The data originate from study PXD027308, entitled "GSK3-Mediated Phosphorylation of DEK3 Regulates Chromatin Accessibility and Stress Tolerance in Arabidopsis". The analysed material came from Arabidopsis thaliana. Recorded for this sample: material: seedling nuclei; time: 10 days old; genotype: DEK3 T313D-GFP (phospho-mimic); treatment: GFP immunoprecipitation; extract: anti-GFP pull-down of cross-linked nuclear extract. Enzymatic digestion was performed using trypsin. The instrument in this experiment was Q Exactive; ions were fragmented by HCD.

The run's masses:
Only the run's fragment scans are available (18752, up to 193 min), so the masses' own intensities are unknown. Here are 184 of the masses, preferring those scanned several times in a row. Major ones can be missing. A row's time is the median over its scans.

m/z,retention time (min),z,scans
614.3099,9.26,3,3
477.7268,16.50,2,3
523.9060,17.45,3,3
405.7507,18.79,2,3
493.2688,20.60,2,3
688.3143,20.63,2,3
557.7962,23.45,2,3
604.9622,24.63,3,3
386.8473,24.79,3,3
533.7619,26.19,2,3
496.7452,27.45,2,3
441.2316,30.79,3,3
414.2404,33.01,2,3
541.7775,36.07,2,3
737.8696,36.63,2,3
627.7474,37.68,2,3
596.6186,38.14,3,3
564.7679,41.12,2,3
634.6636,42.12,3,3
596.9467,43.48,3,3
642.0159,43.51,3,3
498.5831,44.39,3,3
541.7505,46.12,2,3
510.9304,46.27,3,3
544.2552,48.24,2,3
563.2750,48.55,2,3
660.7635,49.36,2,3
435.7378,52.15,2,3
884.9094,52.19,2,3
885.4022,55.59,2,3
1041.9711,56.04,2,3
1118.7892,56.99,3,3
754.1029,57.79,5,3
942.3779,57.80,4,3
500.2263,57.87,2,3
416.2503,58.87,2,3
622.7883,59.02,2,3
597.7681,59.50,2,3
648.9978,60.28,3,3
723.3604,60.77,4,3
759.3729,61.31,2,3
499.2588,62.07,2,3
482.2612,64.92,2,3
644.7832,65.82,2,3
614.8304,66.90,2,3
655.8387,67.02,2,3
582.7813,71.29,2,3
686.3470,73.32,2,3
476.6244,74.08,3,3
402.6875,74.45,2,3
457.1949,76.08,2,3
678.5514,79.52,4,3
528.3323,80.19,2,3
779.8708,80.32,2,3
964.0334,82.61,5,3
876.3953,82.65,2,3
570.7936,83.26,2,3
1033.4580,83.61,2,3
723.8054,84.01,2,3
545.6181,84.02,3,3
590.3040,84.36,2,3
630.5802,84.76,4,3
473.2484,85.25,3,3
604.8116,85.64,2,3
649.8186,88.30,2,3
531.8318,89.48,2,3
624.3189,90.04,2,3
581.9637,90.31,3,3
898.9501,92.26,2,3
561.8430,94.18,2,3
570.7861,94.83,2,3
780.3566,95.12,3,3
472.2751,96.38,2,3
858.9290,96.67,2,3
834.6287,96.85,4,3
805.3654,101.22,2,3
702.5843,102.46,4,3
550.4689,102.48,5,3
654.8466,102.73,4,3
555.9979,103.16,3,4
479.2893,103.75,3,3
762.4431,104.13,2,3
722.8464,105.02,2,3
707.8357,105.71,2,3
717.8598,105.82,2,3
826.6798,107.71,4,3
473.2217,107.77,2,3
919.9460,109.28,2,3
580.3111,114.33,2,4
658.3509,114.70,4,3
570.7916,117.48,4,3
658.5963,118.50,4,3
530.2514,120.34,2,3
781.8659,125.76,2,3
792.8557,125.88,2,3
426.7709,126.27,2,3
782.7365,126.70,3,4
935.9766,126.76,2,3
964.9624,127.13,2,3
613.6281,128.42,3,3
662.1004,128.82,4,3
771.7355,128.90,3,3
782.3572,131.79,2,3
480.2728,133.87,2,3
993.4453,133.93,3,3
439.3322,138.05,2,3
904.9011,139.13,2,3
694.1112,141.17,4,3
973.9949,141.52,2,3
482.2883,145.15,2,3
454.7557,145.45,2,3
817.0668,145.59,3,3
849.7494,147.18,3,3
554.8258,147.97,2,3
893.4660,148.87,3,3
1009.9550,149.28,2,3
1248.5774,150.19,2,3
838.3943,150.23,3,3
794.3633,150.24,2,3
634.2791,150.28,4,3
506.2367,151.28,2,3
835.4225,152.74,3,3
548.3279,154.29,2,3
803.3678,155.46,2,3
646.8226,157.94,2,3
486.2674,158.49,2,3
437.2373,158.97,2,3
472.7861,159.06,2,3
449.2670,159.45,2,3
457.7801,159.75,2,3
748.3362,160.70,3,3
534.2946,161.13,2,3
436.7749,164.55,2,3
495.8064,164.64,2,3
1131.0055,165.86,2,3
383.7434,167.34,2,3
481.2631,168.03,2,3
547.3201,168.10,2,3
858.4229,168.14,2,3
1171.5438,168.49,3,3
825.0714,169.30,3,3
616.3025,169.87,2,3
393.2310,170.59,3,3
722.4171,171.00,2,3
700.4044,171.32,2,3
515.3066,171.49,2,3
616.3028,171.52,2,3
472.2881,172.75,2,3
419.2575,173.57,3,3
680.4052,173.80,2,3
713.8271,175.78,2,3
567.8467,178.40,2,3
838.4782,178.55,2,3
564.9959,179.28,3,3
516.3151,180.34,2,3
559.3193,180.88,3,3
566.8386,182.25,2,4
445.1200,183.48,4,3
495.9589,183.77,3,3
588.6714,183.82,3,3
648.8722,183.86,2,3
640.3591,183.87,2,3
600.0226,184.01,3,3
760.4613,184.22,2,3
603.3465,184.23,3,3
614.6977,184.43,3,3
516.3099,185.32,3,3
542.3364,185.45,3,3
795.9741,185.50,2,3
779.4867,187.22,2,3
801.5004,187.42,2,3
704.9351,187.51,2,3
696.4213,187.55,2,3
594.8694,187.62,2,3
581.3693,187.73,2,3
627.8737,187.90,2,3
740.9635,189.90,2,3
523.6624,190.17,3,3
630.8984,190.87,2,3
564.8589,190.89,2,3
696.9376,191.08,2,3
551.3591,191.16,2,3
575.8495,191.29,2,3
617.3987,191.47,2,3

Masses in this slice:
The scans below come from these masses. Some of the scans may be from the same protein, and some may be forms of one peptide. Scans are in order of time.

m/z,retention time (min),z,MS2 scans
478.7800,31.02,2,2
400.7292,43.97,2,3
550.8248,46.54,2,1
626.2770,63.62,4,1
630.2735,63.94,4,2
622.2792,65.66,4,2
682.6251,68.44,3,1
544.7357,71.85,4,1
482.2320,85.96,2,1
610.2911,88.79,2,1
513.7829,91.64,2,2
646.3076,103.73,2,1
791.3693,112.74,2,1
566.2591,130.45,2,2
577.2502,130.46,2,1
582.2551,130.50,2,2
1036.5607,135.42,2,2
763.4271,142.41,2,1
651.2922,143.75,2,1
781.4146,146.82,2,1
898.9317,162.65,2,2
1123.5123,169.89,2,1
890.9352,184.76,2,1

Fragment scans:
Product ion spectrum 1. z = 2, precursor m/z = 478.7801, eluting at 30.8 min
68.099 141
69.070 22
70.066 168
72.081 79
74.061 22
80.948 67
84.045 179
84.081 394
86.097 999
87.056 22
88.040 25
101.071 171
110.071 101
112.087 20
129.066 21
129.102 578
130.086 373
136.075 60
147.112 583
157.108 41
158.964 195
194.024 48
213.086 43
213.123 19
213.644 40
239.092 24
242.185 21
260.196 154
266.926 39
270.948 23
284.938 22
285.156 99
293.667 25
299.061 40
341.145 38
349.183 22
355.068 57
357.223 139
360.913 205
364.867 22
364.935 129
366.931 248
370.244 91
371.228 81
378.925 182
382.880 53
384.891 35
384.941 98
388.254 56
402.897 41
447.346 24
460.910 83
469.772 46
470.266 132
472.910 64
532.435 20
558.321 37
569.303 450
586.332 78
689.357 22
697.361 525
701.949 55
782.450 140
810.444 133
Identified fragments:
- y_1, 147.11
- y_2, 260.20
- y_3, 388.25
- b_3, 357.22
- b_5, 569.30
- b_5++, 285.16
- b_6, 697.36
- b_6++, 349.18
- b_7, 810.44
- y_1-H2O, 129.10
- y_1-NH3, 130.09
- y_2-H2O, 242.19
- y_3-H2O, 370.24
- y_3-NH3, 371.23
- a_7, 782.45
- prec-H2O++, 469.77
- prec-NH3++, 470.27
- internal PD, 213.09
- internal PDQ, 341.15
- Imm-P, 70.07
- Imm-Q-NH3, 84.05
- Imm-K-NH3, 84.08
- Imm-L/I, 86.10
- Imm-D, 88.04
- Imm-Q, 101.07
- Imm-R-NH3, 112.09
Likeliest peptide: RISPDQIK (probable)
Source protein: Vicilin-like seed storage protein At3g22640 (PAP85, Q9LUJ7)

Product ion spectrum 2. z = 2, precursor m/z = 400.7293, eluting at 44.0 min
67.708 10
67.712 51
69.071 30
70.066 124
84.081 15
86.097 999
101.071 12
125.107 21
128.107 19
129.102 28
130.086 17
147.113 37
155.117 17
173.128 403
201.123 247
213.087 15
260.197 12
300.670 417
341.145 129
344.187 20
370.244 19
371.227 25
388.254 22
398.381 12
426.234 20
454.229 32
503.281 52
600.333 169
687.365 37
Against scan 1, this peptide measures about 156.10 Da lighter. The peaks in common include scan 1's y_1, y_2 and y_3. Moved by the same mass: that scan's b_3 to 201.12 (b_2 here).
Identified fragments:
- y_1, 147.11
- y_2, 260.20
- y_3, 388.25
- y_4, 503.28
- y_5, 600.33
- y_5++, 300.67
- y_6, 687.37
- y_6++, 344.19
- b_2, 201.12
- y_1-H2O, 129.10
- y_1-NH3, 130.09
- y_3-H2O, 370.24
- y_3-NH3, 371.23
- a_2, 173.13
- internal PD, 213.09
- internal PDQ, 341.15
- internal PDQI, 454.23
- Imm-P, 70.07
- Imm-K-NH3, 84.08
- Imm-L/I, 86.10
- Imm-Q, 101.07
Likeliest peptide: ISPDQIK (confident)
Source protein: Vicilin-like seed storage protein At3g22640 (PAP85, Q9LUJ7)

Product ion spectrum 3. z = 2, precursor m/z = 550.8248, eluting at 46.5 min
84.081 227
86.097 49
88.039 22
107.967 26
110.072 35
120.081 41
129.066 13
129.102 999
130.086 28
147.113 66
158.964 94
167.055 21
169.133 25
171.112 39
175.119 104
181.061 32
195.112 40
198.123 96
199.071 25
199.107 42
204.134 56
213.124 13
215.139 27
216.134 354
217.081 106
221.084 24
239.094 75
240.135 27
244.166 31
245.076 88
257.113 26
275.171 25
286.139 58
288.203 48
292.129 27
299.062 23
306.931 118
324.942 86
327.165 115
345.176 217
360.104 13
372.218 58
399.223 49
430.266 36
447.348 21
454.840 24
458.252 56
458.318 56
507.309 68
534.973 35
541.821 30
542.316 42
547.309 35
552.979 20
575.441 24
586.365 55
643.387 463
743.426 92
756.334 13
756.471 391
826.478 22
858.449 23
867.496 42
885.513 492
Identified fragments:
- y_1, 175.12
- y_2, 288.20
- y_5, 586.37
- y_6, 643.39
- y_7, 756.47
- y_8, 885.51
- y_9++, 507.31
- b_2, 216.13
- b_3, 345.18
- y_8-H2O, 867.50
- b_2-H2O, 198.12
- b_2-NH3, 199.11
- b_3-H2O, 327.17
- prec-H2O++, 541.82
- prec-NH3++, 542.32
- internal IG, 171.11
- Imm-K-NH3, 84.08
- Imm-L/I, 86.10
Likeliest peptide: SKEIGQGIIR (confident)
Source protein: Vicilin-like seed storage protein At3g22640 (PAP85, Q9LUJ7)

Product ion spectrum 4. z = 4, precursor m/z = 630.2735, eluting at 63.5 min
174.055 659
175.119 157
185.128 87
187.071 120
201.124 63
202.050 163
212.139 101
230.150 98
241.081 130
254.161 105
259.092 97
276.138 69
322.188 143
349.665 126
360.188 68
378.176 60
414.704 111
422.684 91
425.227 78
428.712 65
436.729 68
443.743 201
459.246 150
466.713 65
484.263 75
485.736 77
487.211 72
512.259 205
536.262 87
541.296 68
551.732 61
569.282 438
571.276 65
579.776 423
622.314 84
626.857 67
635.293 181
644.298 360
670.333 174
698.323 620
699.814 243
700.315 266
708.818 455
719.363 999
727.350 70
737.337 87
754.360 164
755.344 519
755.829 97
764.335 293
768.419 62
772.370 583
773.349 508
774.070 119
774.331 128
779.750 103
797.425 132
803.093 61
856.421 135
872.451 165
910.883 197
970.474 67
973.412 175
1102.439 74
Identified fragments:
- y_1, 175.12
- y_2, 322.19
- y_3, 459.25
- y_4, 622.31
- y_5, 719.36
- y_5++, 360.19
- y_6, 856.42
- y_6++, 428.71
- y_7, 970.47
- y_7++, 485.74
- y_8++, 536.26
- y_9++, 579.78
- y_10++, 644.30
- y_11++, 708.82
- y_14++, 910.88
- b_2, 254.16
- b_5, 425.23
- b_6, 512.26
- b_7, 569.28
- b_8, 698.32
- b_8++, 349.67
- b_9, 755.34
- b_9++, 378.18
- b_10, 973.41
- b_10++, 487.21
- b_11++, 551.73
- y_10-H2O++, 635.29
- y_11-H2O++, 699.81
- y_12-H2O++, 764.34
- b_7-H2O++, 276.14
- b_9-H2O, 737.34
- a_6, 484.26
- a_9, 727.35
- internal GE, 187.07
- internal EE-H2O, 241.08
- internal EE, 259.09
- y_11-H2O++ isotope, 700.32
Likeliest peptide: RPGGGSGEGW(+31.99)EEESTNHPYHFR (probable)
Source protein: Vicilin-like seed storage protein At3g22640 (PAP85, Q9LUJ7)

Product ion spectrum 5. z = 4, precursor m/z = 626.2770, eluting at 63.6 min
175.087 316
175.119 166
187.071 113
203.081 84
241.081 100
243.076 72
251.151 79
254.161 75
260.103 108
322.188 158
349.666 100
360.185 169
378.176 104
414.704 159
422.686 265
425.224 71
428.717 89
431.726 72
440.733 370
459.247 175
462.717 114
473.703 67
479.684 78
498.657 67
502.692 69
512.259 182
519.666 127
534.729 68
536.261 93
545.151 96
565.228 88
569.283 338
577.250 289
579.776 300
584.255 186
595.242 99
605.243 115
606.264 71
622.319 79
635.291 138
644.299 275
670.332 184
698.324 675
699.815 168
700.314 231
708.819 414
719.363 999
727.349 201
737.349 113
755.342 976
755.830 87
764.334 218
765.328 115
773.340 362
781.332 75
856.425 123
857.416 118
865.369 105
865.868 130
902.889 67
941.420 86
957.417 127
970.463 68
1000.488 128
Against scan 4, this peptide measures about 15.99 Da lighter. Recurring here: that scan's y_5++, y_6, y_6++, y_7, y_8++, y_9++, y_10++ and y_11++. Moved by the same mass, divided by the ion's charge: scan 4's b_10 to 957.42, y_14++ to 902.89.
Identified fragments:
- y_1, 175.12
- y_2, 322.19
- y_3, 459.25
- y_5, 719.36
- y_5++, 360.19
- y_6, 856.43
- y_6++, 428.72
- y_7, 970.46
- y_8++, 536.26
- y_9++, 579.78
- y_10++, 644.30
- y_11++, 708.82
- y_12++, 773.34
- y_14++, 902.89
- b_2, 254.16
- b_5, 425.22
- b_6, 512.26
- b_7, 569.28
- b_8, 698.32
- b_8++, 349.67
- b_9, 755.34
- b_9++, 378.18
- b_10, 957.42
- b_17+++, 595.24
- y_10-H2O++, 635.29
- y_11-H2O++, 699.82
- y_12-H2O++, 764.33
- y_13-H2O++, 865.37
- y_13-NH3++, 865.87
- b_11-H2O++, 534.73
- a_8, 670.33
- a_9, 727.35
- internal GE, 187.07
- internal GW(+15.99), 260.10
- y_11-H2O++ isotope, 700.31
Likeliest peptide: RPGGGSGEGW(+15.99)EEESTNHPYHFR (likely)
Source protein: Vicilin-like seed storage protein At3g22640 (PAP85, Q9LUJ7), if the peptide is right

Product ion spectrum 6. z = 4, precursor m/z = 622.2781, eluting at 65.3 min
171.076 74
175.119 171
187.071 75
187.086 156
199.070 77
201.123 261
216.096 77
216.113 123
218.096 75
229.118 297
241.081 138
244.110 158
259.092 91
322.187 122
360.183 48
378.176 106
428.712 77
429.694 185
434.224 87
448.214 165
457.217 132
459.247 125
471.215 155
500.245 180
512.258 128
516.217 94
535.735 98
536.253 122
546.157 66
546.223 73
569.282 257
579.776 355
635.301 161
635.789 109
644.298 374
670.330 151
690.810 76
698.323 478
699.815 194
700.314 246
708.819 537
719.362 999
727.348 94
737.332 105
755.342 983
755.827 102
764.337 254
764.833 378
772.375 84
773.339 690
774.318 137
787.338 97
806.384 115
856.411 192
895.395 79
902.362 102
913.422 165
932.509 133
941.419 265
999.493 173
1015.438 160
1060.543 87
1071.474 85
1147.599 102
Against scan 4, the neutral mass is about 31.98 Da lighter. The peaks in common include that scan's y_3, y_5, y_5++, y_6++, y_8++, y_9++, y_10++ and y_11++. Shifted by that mass, divided by the ion's charge: scan 4's b_10 to 941.42, b_10++ to 471.22, b_11++ to 535.74.
Identified fragments:
- y_1, 175.12
- y_2, 322.19
- y_3, 459.25
- y_5, 719.36
- y_5++, 360.18
- y_6++, 428.71
- y_8++, 536.25
- y_9++, 579.78
- y_10++, 644.30
- y_11++, 708.82
- y_12++, 773.34
- b_6, 512.26
- b_7, 569.28
- b_8, 698.32
- b_9, 755.34
- b_9++, 378.18
- b_10, 941.42
- b_10++, 471.22
- b_11++, 535.74
- y_10-NH3++, 635.79
- y_11-H2O++, 699.82
- y_12-H2O++, 764.34
- y_12-NH3++, 764.83
- b_9-H2O, 737.33
- a_8, 670.33
- a_9, 727.35
- a_10, 913.42
- internal GE, 187.07
- internal TN, 216.10
- internal GW-CO, 216.11
- internal EE-H2O, 241.08
- internal GW, 244.11
- internal EE, 259.09
- y_11-H2O++ isotope, 700.31
Likeliest peptide: RPGGGSGEGWEEESTNHPYHFR (confident)
Source protein: Vicilin-like seed storage protein At3g22640 (PAP85, Q9LUJ7)

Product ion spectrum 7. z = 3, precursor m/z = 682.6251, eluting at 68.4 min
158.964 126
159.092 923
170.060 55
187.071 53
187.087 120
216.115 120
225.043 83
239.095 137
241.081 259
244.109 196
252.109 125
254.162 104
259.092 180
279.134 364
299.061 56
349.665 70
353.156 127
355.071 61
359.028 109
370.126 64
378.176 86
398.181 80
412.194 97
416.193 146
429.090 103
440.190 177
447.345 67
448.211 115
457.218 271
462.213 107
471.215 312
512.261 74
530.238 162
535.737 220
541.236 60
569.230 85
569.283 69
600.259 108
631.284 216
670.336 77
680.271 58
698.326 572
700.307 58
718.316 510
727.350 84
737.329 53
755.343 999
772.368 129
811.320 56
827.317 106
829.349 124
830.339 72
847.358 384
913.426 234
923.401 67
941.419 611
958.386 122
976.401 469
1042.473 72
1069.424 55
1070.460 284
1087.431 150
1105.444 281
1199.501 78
Compared with scan 6, this peptide measures about 440.23 Da lighter. Recurring here: that scan's b_6, b_7, b_8, b_9, b_9++, b_10, b_10++ and b_11++. Moved by the same mass: that scan's y_5 to 279.13 (y_2 here).
Identified fragments:
- y_2, 279.13
- y_3, 416.19
- y_4, 530.24
- y_5, 631.28
- y_6, 718.32
- y_7, 847.36
- y_8, 976.40
- y_9, 1105.44
- y_14++, 811.32
- b_2, 254.16
- b_6, 512.26
- b_7, 569.28
- b_8, 698.33
- b_8++, 349.67
- b_9, 755.34
- b_9++, 378.18
- b_10, 941.42
- b_10++, 471.22
- b_11, 1070.46
- b_11++, 535.74
- b_12, 1199.50
- b_12++, 600.26
- y_3-H2O, 398.18
- y_6-H2O, 700.31
- y_7-H2O, 829.35
- y_7-NH3, 830.34
- y_8-H2O, 958.39
- y_9-H2O, 1087.43
- b_9-H2O, 737.33
- b_10-H2O++, 462.21
- a_9, 727.35
- a_10, 913.43
- a_11, 1042.47
- internal GE, 187.07
- internal GW-CO, 216.12
- internal EE-H2O, 241.08
- internal GW, 244.11
- internal NH, 252.11
- internal EE, 259.09
- internal TNH, 353.16
- internal STNH, 440.19
- Imm-W, 159.09
Likeliest peptide: RPGGGSGEGWEEESTNHPY (confident)
Source protein: Vicilin-like seed storage protein At3g22640 (PAP85, Q9LUJ7)

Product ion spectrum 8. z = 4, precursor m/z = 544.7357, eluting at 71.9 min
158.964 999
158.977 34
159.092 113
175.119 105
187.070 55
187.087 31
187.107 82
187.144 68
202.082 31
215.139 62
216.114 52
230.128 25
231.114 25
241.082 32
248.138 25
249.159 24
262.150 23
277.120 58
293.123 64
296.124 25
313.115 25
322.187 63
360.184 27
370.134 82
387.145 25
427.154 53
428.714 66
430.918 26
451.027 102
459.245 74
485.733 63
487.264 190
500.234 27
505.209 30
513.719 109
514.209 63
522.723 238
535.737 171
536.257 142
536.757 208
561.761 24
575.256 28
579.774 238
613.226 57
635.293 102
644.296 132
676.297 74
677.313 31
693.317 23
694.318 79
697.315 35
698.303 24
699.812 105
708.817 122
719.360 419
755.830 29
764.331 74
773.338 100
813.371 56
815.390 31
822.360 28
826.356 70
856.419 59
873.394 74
Relative to scan 6, the neutral mass is about 310.17 Da lighter. The peaks in common include that scan's y_5, y_5++, y_6++, y_8++, y_9++, y_10++, y_11++ and y_12++. Shifted by that mass: scan 6's b_6 to 202.08 (b_3 here).
Identified fragments:
- y_1, 175.12
- y_2, 322.19
- y_3, 459.25
- y_3++, 230.13
- y_5, 719.36
- y_5++, 360.18
- y_6, 856.42
- y_6++, 428.71
- y_7++, 485.73
- y_8++, 536.26
- y_9++, 579.77
- y_10++, 644.30
- y_11++, 708.82
- y_12++, 773.34
- b_3, 202.08
- y_10-H2O++, 635.29
- y_11-H2O++, 699.81
- y_12-H2O++, 764.33
- b_5-H2O, 370.13
- b_6-H2O, 427.15
- Imm-W, 159.09
Likeliest peptide: GGSGEGWEEESTNHPYHFR (confident)
Source protein: Vicilin-like seed storage protein At3g22640 (PAP85, Q9LUJ7)

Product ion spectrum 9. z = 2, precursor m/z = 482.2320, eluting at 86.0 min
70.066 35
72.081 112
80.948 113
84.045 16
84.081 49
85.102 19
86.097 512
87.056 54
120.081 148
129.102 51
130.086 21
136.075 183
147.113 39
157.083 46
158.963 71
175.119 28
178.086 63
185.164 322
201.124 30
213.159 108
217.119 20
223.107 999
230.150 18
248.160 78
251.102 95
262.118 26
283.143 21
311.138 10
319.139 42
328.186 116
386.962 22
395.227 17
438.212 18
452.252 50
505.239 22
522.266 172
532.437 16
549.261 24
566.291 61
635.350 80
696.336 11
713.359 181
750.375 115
Identified fragments:
- y_1, 147.11
- y_2, 248.16
- y_3, 395.23
- y_4, 452.25
- y_5, 566.29
- y_6, 713.36
- b_2, 251.10
- y_1-H2O, 129.10
- y_1-NH3, 130.09
- y_2-H2O, 230.15
- y_5-NH3, 549.26
- y_6-NH3, 696.34
- a_2, 223.11
- internal FN, 262.12
- internal YF-CO, 283.14
- internal YF, 311.14
- internal FNG, 319.14
- Imm-K-NH3, 84.08
- Imm-N, 87.06
- Imm-F, 120.08
- Imm-Y, 136.08
Likeliest peptide: SYFNGFTK (confident)
Source protein: Vicilin-like seed storage protein At3g22640 (PAP85, Q9LUJ7)

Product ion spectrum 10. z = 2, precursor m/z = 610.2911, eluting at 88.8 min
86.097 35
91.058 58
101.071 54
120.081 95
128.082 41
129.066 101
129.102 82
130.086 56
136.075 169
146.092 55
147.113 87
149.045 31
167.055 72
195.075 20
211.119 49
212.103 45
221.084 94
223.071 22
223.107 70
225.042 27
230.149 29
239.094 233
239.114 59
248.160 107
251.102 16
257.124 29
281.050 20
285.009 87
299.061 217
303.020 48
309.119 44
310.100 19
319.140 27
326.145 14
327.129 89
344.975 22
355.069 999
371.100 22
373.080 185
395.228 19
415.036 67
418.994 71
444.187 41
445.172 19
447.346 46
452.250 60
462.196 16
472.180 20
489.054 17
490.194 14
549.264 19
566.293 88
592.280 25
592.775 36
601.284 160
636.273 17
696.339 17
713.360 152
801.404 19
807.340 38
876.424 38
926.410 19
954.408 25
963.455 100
Relative to scan 9, the neutral mass is about 256.12 Da heavier. Shared peaks include scan 9's y_1, y_2, y_3, y_4, y_5 and y_6.
Identified fragments:
- y_1, 147.11
- y_2, 248.16
- y_3, 395.23
- y_4, 452.25
- y_5, 566.29
- y_6, 713.36
- y_7, 876.42
- y_8, 963.46
- b_2, 257.12
- y_1-H2O, 129.10
- y_1-NH3, 130.09
- y_2-H2O, 230.15
- y_5-NH3, 549.26
- y_6-NH3, 696.34
- b_2-H2O, 239.11
- b_3-H2O, 326.15
- b_3-NH3, 327.13
- b_4-NH3, 490.19
- b_5-H2O, 636.27
- b_7-H2O, 807.34
- b_8-H2O, 954.41
- a_1, 101.07
- prec-H2O++, 601.28
- internal FNG, 319.14
- Imm-F, 120.08
- Imm-Y, 136.08
Likeliest peptide: QQSYFNGFTK (confident)
Source protein: Vicilin-like seed storage protein At3g22640 (PAP85, Q9LUJ7)

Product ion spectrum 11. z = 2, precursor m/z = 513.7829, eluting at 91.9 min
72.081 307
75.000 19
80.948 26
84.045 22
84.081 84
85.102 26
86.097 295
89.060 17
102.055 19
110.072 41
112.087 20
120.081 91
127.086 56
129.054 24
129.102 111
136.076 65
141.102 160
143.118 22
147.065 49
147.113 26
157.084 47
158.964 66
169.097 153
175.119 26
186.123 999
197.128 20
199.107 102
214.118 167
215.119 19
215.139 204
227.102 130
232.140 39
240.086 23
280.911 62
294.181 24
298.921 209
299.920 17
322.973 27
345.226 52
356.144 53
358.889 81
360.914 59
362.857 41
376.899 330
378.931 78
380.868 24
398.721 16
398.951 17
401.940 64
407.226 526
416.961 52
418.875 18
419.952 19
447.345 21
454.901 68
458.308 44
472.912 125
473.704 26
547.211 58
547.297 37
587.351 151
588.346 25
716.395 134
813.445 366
Identified fragments:
- y_1, 175.12
- y_2, 232.14
- y_3, 345.23
- y_4, 458.31
- y_5, 587.35
- y_5++, 294.18
- y_6, 716.40
- y_7, 813.45
- y_7++, 407.23
- b_2, 214.12
- a_2, 186.12
- internal VP, 197.13
- internal PE-CO, 199.11
- internal PE, 227.10
- internal PEE, 356.14
- Imm-V, 72.08
- Imm-E-H2O, 84.05
- Imm-L/I, 86.10
- Imm-E, 102.06
- Imm-R-NH3, 112.09
Likeliest peptide: NVPEELLGR (confident)
Source protein: Vicilin-like seed storage protein At3g22640 (PAP85, Q9LUJ7)

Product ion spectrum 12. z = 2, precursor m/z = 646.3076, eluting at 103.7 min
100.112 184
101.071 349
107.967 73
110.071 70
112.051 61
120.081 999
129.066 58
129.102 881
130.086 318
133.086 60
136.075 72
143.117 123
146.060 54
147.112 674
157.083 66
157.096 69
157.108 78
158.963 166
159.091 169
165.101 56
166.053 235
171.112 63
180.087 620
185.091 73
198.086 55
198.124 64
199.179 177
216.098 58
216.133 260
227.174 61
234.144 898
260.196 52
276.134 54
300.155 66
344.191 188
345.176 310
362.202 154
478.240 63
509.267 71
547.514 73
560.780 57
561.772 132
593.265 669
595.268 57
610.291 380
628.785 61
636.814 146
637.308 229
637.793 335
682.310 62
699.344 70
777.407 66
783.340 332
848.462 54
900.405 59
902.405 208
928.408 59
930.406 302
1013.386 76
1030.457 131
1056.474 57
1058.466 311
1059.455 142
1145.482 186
Identified fragments:
- y_1, 147.11
- y_2, 234.14
- y_3, 362.20
- y_4, 509.27
- y_5, 699.34
- b_4, 478.24
- b_5, 593.27
- b_6, 783.34
- b_7, 930.41
- b_8, 1058.47
- y_1-H2O, 129.10
- y_1-NH3, 130.09
- y_2-H2O, 216.13
- y_3-H2O, 344.19
- y_3-NH3, 345.18
- y_8-H2O, 1030.46
- prec-NH3++, 637.79
- internal QS-H2O, 198.09
- internal QS, 216.10
- internal FQ, 276.13
- Imm-Q, 101.07
- Imm-F, 120.08
- Imm-W, 159.09
Likeliest peptide: RSFSDW(+3.99)FQSK (probable)
Source protein: Vicilin-like seed storage protein At3g22640 (PAP85, Q9LUJ7)

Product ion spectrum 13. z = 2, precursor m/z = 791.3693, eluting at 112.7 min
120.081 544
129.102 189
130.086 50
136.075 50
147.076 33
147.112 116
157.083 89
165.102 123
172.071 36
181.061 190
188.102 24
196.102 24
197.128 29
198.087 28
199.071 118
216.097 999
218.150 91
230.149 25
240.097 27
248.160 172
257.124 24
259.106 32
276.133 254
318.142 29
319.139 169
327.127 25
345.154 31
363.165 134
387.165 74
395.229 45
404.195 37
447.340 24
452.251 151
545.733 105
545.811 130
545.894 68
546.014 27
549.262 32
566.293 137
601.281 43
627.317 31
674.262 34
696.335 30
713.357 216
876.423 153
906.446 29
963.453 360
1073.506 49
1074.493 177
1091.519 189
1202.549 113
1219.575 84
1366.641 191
Compared with scan 10, this peptide measures about 362.16 Da heavier. The peaks in common include scan 10's y_1, y_2, y_3, y_4, y_5, y_6, y_7 and y_8.
Identified fragments:
- y_1, 147.11
- y_2, 248.16
- y_3, 395.23
- y_4, 452.25
- y_5, 566.29
- y_6, 713.36
- y_7, 876.42
- y_8, 963.45
- y_9, 1091.52
- y_10, 1219.58
- y_11, 1366.64
- b_2, 216.10
- b_3, 363.17
- y_1-H2O, 129.10
- y_1-NH3, 130.09
- y_2-H2O, 230.15
- y_5-NH3, 549.26
- y_6-NH3, 696.34
- y_9-H2O, 1073.51
- y_9-NH3, 1074.49
- y_10-NH3, 1202.55
- b_2-H2O, 198.09
- b_2-NH3, 199.07
- b_3-H2O, 345.15
- b_5-H2O, 601.28
- a_2, 188.10
- internal NG, 172.07
- internal QQ, 257.12
- internal QF, 276.13
- internal FNG, 319.14
- internal QFQ, 404.20
- Imm-F, 120.08
- Imm-Y, 136.08
Likeliest peptide: SQFQQSYFNGFTK (confident)
Source protein: Vicilin-like seed storage protein At3g22640 (PAP85, Q9LUJ7)

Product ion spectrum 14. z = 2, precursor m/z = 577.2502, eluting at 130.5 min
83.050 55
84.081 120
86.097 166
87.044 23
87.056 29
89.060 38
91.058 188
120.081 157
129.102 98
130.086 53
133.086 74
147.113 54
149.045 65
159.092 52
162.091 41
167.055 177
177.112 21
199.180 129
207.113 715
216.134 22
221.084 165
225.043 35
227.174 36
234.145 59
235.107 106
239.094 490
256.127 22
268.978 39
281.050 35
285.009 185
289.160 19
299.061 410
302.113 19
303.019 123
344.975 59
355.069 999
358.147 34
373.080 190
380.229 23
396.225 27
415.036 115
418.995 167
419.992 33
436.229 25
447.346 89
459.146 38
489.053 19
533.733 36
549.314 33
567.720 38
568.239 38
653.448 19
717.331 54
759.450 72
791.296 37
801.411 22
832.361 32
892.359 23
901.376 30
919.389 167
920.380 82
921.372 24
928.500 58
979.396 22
Identified fragments:
- y_1, 147.11
- y_2, 234.15
- y_6, 832.36
- y_7, 919.39
- y_8++, 533.73
- b_2, 235.11
- b_4, 459.15
- y_1-H2O, 129.10
- y_1-NH3, 130.09
- y_2-H2O, 216.13
- y_7-H2O, 901.38
- a_2, 207.11
- prec-H2O++, 568.24
- Imm-K-NH3, 84.08
- Imm-F, 120.08
- Imm-W, 159.09
Likeliest peptide: SFSDWFQSK, carrying a sodium ion in place of a proton (+21.982 Da) at an undetermined site (likely)
Source protein: Vicilin-like seed storage protein At3g22640 (PAP85, Q9LUJ7), if the peptide is right

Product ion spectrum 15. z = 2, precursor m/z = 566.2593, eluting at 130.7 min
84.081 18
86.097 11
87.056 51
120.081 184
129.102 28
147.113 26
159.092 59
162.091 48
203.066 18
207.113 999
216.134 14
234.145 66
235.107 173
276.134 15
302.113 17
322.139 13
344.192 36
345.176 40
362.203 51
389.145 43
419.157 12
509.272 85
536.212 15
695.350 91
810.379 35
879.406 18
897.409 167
Relative to scan 12, the neutral mass is about 160.10 Da lighter. Recurring here: scan 12's y_1, y_2, y_3 and y_4.
Identified fragments:
- y_1, 147.11
- y_2, 234.15
- y_3, 362.20
- y_4, 509.27
- y_5, 695.35
- y_6, 810.38
- y_7, 897.41
- b_2, 235.11
- b_3, 322.14
- y_1-H2O, 129.10
- y_2-H2O, 216.13
- y_3-H2O, 344.19
- y_3-NH3, 345.18
- y_7-H2O, 879.41
- b_4-H2O, 419.16
- a_2, 207.11
- internal SD, 203.07
- internal FQ, 276.13
- internal DW, 302.11
- internal SDW, 389.15
- internal FSDW, 536.21
- Imm-K-NH3, 84.08
- Imm-F, 120.08
- Imm-W, 159.09
Likeliest peptide: SFSDWFQSK (confident)
Source protein: Vicilin-like seed storage protein At3g22640 (PAP85, Q9LUJ7)

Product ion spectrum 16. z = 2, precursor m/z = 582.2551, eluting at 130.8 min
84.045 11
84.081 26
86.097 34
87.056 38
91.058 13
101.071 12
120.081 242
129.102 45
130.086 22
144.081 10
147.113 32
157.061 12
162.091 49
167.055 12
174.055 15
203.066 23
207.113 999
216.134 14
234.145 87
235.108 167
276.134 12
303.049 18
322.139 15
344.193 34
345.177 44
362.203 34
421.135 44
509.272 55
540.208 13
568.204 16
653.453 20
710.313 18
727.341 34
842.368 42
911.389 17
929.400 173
Compared with scan 15, the neutral mass is about 31.99 Da heavier. Recurring here: that scan's b_2, b_3, y_1, y_2, y_3 and y_4. Moved by the same mass: scan 15's y_5 to 727.34, y_6 to 842.37, y_7 to 929.40.
Identified fragments:
- y_1, 147.11
- y_2, 234.15
- y_3, 362.20
- y_4, 509.27
- y_5, 727.34
- y_6, 842.37
- y_7, 929.40
- b_2, 235.11
- b_3, 322.14
- y_1-H2O, 129.10
- y_1-NH3, 130.09
- y_2-H2O, 216.13
- y_3-H2O, 344.19
- y_3-NH3, 345.18
- y_5-NH3, 710.31
- y_7-H2O, 911.39
- a_2, 207.11
- internal SD, 203.07
- internal FQ, 276.13
- internal SDW(+31.99), 421.14
- internal FSDW(+31.99), 568.20
- Imm-Q-NH3, 84.05
- Imm-K-NH3, 84.08
- Imm-Q, 101.07
- Imm-F, 120.08
Likeliest peptide: SFSDW(+31.99)FQSK (probable)
Source protein: Vicilin-like seed storage protein At3g22640 (PAP85, Q9LUJ7)

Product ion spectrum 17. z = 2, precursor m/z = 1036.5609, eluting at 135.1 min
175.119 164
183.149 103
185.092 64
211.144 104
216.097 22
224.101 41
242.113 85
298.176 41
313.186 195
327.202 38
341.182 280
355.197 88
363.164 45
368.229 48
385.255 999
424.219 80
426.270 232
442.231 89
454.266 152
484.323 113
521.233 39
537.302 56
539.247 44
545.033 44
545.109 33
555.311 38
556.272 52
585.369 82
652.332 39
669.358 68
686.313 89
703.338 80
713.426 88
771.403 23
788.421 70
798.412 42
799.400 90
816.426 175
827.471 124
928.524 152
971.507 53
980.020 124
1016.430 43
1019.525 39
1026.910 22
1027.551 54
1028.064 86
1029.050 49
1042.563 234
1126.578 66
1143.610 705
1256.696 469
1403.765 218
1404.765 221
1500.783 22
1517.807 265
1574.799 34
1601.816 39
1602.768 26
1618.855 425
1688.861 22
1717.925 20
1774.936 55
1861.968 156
Identified fragments:
- y_1, 175.12
- y_3, 385.26
- y_4, 484.32
- y_5, 585.37
- y_6, 713.43
- y_7, 827.47
- y_8, 928.52
- y_9, 1042.56
- y_10, 1143.61
- y_11, 1256.70
- y_12, 1403.77
- y_13, 1517.81
- y_14, 1618.86
- y_15, 1717.93
- y_16, 1774.94
- y_17, 1861.97
- y_18++, 980.02
- b_2, 211.14
- b_3, 298.18
- b_4, 355.20
- b_5, 454.27
- b_6, 555.31
- b_7, 669.36
- b_8, 816.43
- y_3-NH3, 368.23
- y_13-NH3, 1500.78
- y_14-NH3, 1601.82
- y_18-NH3++, 971.51
- b_6-H2O, 537.30
- b_7-NH3, 652.33
- b_8-H2O, 798.41
- b_8-NH3, 799.40
- b_11-H2O, 1126.58
- a_2, 183.15
- a_4, 327.20
- a_5, 426.27
- prec-H2O++, 1027.55
- internal PS, 185.09
- internal TN, 216.10
- internal PSG-H2O, 224.10
- internal PSG, 242.11
- internal PSGV, 341.18
- internal TNF, 363.16
- internal PSGVT, 442.23
- internal PSGVTN, 556.27
- y_12 isotope, 1404.77
Likeliest peptide: IPSGVTNFITNTNQTVPLR (confident)
Source protein: Vicilin-like seed storage protein At3g22640 (PAP85, Q9LUJ7)

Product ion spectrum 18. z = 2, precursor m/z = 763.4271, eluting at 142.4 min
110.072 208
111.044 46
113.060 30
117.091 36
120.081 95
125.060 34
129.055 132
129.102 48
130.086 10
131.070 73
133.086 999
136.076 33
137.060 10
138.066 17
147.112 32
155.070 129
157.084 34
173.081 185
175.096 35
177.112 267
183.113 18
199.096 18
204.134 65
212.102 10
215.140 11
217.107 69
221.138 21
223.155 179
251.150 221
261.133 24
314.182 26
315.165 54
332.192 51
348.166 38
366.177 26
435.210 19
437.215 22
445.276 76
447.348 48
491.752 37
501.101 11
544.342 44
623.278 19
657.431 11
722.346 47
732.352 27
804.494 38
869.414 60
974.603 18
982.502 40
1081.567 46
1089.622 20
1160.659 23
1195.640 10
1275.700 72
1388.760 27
Identified fragments:
- y_1, 147.11
- y_2, 204.13
- y_3, 332.19
- y_4, 445.28
- y_5, 544.34
- y_6, 657.43
- y_7, 804.49
- y_9, 974.60
- y_10, 1089.62
- y_11, 1160.66
- y_12, 1275.70
- b_2, 251.15
- b_3, 366.18
- b_4, 437.22
- b_6, 623.28
- b_7, 722.35
- b_8, 869.41
- b_8++, 435.21
- b_9, 982.50
- b_9++, 491.75
- b_10, 1081.57
- y_1-H2O, 129.10
- y_1-NH3, 130.09
- y_3-H2O, 314.18
- y_3-NH3, 315.17
- b_3-H2O, 348.17
- a_2, 223.16
- Imm-H, 110.07
- Imm-F, 120.08
Likeliest peptide: HLDADAVFIVLQGK (probable)
Source protein: Vicilin-like seed storage protein At3g22640 (PAP85, Q9LUJ7)

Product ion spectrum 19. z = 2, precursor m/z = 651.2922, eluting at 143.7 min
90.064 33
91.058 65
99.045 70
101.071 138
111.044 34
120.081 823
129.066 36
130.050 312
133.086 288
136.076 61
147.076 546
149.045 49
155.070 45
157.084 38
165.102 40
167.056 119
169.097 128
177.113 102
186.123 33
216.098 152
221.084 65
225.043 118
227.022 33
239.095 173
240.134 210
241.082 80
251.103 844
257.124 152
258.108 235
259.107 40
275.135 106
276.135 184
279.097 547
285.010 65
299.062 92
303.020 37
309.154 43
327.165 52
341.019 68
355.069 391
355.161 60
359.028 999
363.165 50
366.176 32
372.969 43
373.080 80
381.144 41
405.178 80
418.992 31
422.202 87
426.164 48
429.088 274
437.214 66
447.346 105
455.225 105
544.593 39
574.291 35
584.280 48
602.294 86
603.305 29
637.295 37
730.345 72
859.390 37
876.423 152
Identified fragments:
- y_1, 147.08
- y_2, 275.14
- y_3, 422.20
- y_5, 637.30
- y_8, 876.42
- b_2, 279.10
- b_3, 426.16
- y_1-H2O, 129.07
- y_1-NH3, 130.05
- y_2-H2O, 257.12
- y_2-NH3, 258.11
- y_3-NH3, 405.18
- y_8-NH3, 859.39
- a_2, 251.10
- internal PA, 169.10
- internal SQ, 216.10
- internal PAA, 240.13
- internal QF, 276.14
- internal PAAS, 327.17
- internal SQF, 363.17
- internal PAASQ, 455.23
- internal PAASQF, 602.29
- Imm-Q, 101.07
- Imm-F, 120.08
- Imm-Y, 136.08
Likeliest peptide: DYFPAASQFQQ (confident)
Source protein: Vicilin-like seed storage protein At3g22640 (PAP85, Q9LUJ7)

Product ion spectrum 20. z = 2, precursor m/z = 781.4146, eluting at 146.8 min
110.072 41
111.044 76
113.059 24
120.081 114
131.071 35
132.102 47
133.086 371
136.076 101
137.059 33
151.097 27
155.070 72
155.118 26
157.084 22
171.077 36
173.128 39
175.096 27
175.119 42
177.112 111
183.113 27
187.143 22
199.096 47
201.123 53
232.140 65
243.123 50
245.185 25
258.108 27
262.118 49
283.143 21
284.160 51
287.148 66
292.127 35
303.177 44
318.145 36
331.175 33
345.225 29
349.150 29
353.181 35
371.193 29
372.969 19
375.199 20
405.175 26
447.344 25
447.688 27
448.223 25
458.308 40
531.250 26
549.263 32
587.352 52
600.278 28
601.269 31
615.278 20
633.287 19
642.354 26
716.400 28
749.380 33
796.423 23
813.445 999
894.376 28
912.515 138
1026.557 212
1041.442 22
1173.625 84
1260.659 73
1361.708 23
Relative to scan 11, the neutral mass is about 535.26 Da heavier. Shared peaks include that scan's y_1, y_2, y_3, y_4, y_5, y_6 and y_7. Shifted by that mass: that scan's b_2 to 749.38 (b_7 here).
Identified fragments:
- y_1, 175.12
- y_2, 232.14
- y_3, 345.23
- y_4, 458.31
- y_5, 587.35
- y_6, 716.40
- y_7, 813.45
- y_8, 912.52
- y_9, 1026.56
- y_10, 1173.63
- y_11, 1260.66
- y_12, 1361.71
- b_2, 201.12
- b_7, 749.38
- y_7-NH3, 796.42
- b_2-H2O, 183.11
- b_3-H2O, 284.16
- b_4-H2O, 371.19
- b_6-NH3, 633.29
- a_2, 173.13
- internal FN, 262.12
- internal SFN, 349.15
- Imm-F, 120.08
Likeliest peptide: LSTSFNVPEELLGR (confident)
Source protein: Vicilin-like seed storage protein At3g22640 (PAP85, Q9LUJ7)

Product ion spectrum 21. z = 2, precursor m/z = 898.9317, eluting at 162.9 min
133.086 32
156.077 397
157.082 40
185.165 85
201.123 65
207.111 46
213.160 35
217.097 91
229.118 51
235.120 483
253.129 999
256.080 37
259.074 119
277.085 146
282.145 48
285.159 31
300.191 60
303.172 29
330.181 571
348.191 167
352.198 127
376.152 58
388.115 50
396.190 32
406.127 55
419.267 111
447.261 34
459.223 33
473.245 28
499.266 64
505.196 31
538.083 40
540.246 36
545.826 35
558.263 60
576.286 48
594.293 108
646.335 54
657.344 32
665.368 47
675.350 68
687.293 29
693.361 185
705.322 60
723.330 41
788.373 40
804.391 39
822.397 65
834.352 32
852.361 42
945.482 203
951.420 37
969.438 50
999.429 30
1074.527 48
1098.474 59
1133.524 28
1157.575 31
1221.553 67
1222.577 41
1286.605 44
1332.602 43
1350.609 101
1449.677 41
Identified fragments:
- y_1, 156.08
- y_2, 253.13
- y_3, 352.20
- y_4, 499.27
- y_5, 646.34
- y_8, 945.48
- y_8++, 473.25
- y_9, 1074.53
- y_10, 1221.55
- y_11, 1350.61
- y_12, 1449.68
- b_3, 348.19
- b_4, 447.26
- y_2-H2O, 235.12
- y_11-CH4SO, 1286.61
- y_11-H2O, 1332.60
- b_2-H2O, 217.10
- b_3-H2O, 330.18
- b_6-H2O, 705.32
- b_10-H2O, 1133.52
- a_2, 207.11
- a_4, 419.27
- internal LV-CO, 185.17
- internal SL, 201.12
- internal LV, 213.16
- internal VE, 229.12
- internal EM(+15.99)-H2O, 259.07
- internal EM(+15.99), 277.09
- internal SLV, 300.19
- internal VEM(+15.99), 376.15
- internal EM(+15.99)E-H2O, 388.12
- internal TFF, 396.19
- internal EM(+15.99)E, 406.13
- internal VEM(+15.99)E, 505.20
- internal PTTFF, 594.29
- internal PTTFFV, 693.36
- y_1 isotope, 157.08
Likeliest peptide: FSLVEM(+15.99)EPTTFFVPH (confident)
Source protein: Vicilin-like seed storage protein At3g22640 (PAP85, Q9LUJ7)

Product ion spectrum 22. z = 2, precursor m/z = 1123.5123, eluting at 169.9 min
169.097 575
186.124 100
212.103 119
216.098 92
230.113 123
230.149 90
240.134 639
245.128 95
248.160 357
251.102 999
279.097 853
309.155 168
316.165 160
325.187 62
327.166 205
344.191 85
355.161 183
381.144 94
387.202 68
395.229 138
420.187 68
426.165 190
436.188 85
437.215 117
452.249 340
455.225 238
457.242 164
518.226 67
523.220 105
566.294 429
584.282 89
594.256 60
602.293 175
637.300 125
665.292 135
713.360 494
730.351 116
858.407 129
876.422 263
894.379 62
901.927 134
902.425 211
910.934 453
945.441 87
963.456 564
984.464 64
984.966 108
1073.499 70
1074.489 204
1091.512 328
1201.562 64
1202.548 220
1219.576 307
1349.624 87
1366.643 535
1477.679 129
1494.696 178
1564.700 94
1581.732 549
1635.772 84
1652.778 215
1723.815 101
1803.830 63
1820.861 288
Against scan 13, the neutral mass is about 664.29 Da heavier. Recurring here: that scan's y_4, y_5, y_6, y_7, y_8, y_9, y_10 and y_11.
Identified fragments:
- y_2, 248.16
- y_3, 395.23
- y_4, 452.25
- y_5, 566.29
- y_6, 713.36
- y_7, 876.42
- y_8, 963.46
- y_9, 1091.51
- y_10, 1219.58
- y_11, 1366.64
- y_12, 1494.70
- y_13, 1581.73
- y_14, 1652.78
- y_15, 1723.82
- y_16, 1820.86
- y_16++, 910.93
- y_17++, 984.46
- b_2, 279.10
- b_3, 426.17
- b_4, 523.22
- b_5, 594.26
- b_6, 665.29
- y_2-H2O, 230.15
- y_7-H2O, 858.41
- y_8-H2O, 945.44
- y_9-H2O, 1073.50
- y_9-NH3, 1074.49
- y_10-H2O, 1201.56
- y_10-NH3, 1202.55
- y_11-NH3, 1349.62
- y_12-NH3, 1477.68
- y_13-NH3, 1564.70
- y_16-NH3, 1803.83
- y_16-H2O++, 901.93
- y_16-NH3++, 902.43
- a_2, 251.10
- a_6, 637.30
- internal PA, 169.10
- internal AAS-H2O, 212.10
- internal SQ, 216.10
- internal AAS, 230.11
- internal PAA, 240.13
- internal FP, 245.13
- internal FPA, 316.17
- internal PAAS, 327.17
- internal FPAA, 387.20
- internal NGFT, 420.19
- internal PAASQ, 455.23
- internal PAASQF, 602.29
- y_17++ isotope, 984.97
Likeliest peptide: DYFPAASQFQQSYFNGFTK (confident)
Source protein: Vicilin-like seed storage protein At3g22640 (PAP85, Q9LUJ7)

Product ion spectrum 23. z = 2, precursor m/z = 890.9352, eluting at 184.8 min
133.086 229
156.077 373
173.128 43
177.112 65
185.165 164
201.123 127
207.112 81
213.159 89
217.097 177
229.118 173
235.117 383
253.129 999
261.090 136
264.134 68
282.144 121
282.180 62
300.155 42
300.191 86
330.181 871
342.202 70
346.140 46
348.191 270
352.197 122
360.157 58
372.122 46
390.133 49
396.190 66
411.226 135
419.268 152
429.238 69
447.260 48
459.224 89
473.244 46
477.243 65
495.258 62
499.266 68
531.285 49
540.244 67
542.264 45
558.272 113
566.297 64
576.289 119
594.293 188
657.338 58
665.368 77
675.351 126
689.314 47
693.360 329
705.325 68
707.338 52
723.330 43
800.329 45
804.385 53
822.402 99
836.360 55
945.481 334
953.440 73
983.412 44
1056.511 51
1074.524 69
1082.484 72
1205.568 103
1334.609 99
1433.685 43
Compared with scan 21, the neutral mass is about 15.99 Da lighter. Recurring here: scan 21's b_4, y_1, y_2, y_3, y_4, y_8, y_8++ and y_9. Moved by the same mass: scan 21's y_10 to 1205.57, y_11 to 1334.61, y_12 to 1433.69.
Identified fragments:
- y_1, 156.08
- y_2, 253.13
- y_3, 352.20
- y_4, 499.27
- y_8, 945.48
- y_8++, 473.24
- y_9, 1074.52
- y_10, 1205.57
- y_11, 1334.61
- y_12, 1433.69
- b_3, 348.19
- b_4, 447.26
- b_6, 707.34
- y_2-H2O, 235.12
- y_9-H2O, 1056.51
- b_2-H2O, 217.10
- b_3-H2O, 330.18
- a_2, 207.11
- internal SL-CO, 173.13
- internal LV-CO, 185.17
- internal SL, 201.12
- internal LV, 213.16
- internal VE, 229.12
- internal EM, 261.09
- internal PTT-H2O, 282.14
- internal SLV-H2O, 282.18
- internal PTT, 300.16
- internal SLV, 300.19
- internal LVE, 342.20
- internal VEM, 360.16
- internal EME-H2O, 372.12
- internal EME, 390.13
- internal TFF, 396.19
- internal TFFV, 495.26
- internal PTTFF, 594.29
- internal PTTFFV, 693.36
Likeliest peptide: FSLVEMEPTTFFVPH (confident)
Source protein: Vicilin-like seed storage protein At3g22640 (PAP85, Q9LUJ7)

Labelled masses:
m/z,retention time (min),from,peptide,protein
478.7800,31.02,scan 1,RISPDQIK,PAP85
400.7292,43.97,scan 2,ISPDQIK,PAP85
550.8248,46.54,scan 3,SKEIGQGIIR,PAP85
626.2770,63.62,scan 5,RPGGGSGEGW(+15.99)EEESTNHPYHFR (uncertain),"PAP85, if the peptide is right"
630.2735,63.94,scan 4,RPGGGSGEGW(+31.99)EEESTNHPYHFR,PAP85
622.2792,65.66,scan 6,RPGGGSGEGWEEESTNHPYHFR,PAP85
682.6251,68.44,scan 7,RPGGGSGEGWEEESTNHPY,PAP85
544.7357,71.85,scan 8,GGSGEGWEEESTNHPYHFR,PAP85
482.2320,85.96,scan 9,SYFNGFTK,PAP85
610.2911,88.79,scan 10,QQSYFNGFTK,PAP85
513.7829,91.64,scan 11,NVPEELLGR,PAP85
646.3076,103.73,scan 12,RSFSDW(+3.99)FQSK,PAP85
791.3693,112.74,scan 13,SQFQQSYFNGFTK,PAP85
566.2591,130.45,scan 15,SFSDWFQSK,PAP85
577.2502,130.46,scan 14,SFSDWFQSK with a sodium ion in place of a proton (+21.982 Da); the site is not settled (uncertain),"PAP85, if the peptide is right"
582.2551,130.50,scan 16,SFSDW(+31.99)FQSK,PAP85
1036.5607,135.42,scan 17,IPSGVTNFITNTNQTVPLR,PAP85
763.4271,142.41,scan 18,HLDADAVFIVLQGK,PAP85
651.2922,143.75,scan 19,DYFPAASQFQQ,PAP85
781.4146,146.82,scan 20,LSTSFNVPEELLGR,PAP85
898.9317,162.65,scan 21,FSLVEM(+15.99)EPTTFFVPH,PAP85
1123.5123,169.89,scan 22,DYFPAASQFQQSYFNGFTK,PAP85
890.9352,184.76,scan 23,FSLVEMEPTTFFVPH,PAP85

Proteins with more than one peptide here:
- Scans 1, 2, 3, 4, 6, 7, 8, 9, 10, 11, 12, 13, 15, 16, 17, 18, 19, 20, 21, 22 and 23: 18 peptides of Vicilin-like seed storage protein At3g22640 (PAP85, Q9LUJ7). These scans cover residues 46-67, 69-78, 104-132, 156-174, 190-208, 211-224 and 229-246 of its 486 residues. Scans 5 and 14 may belong here too.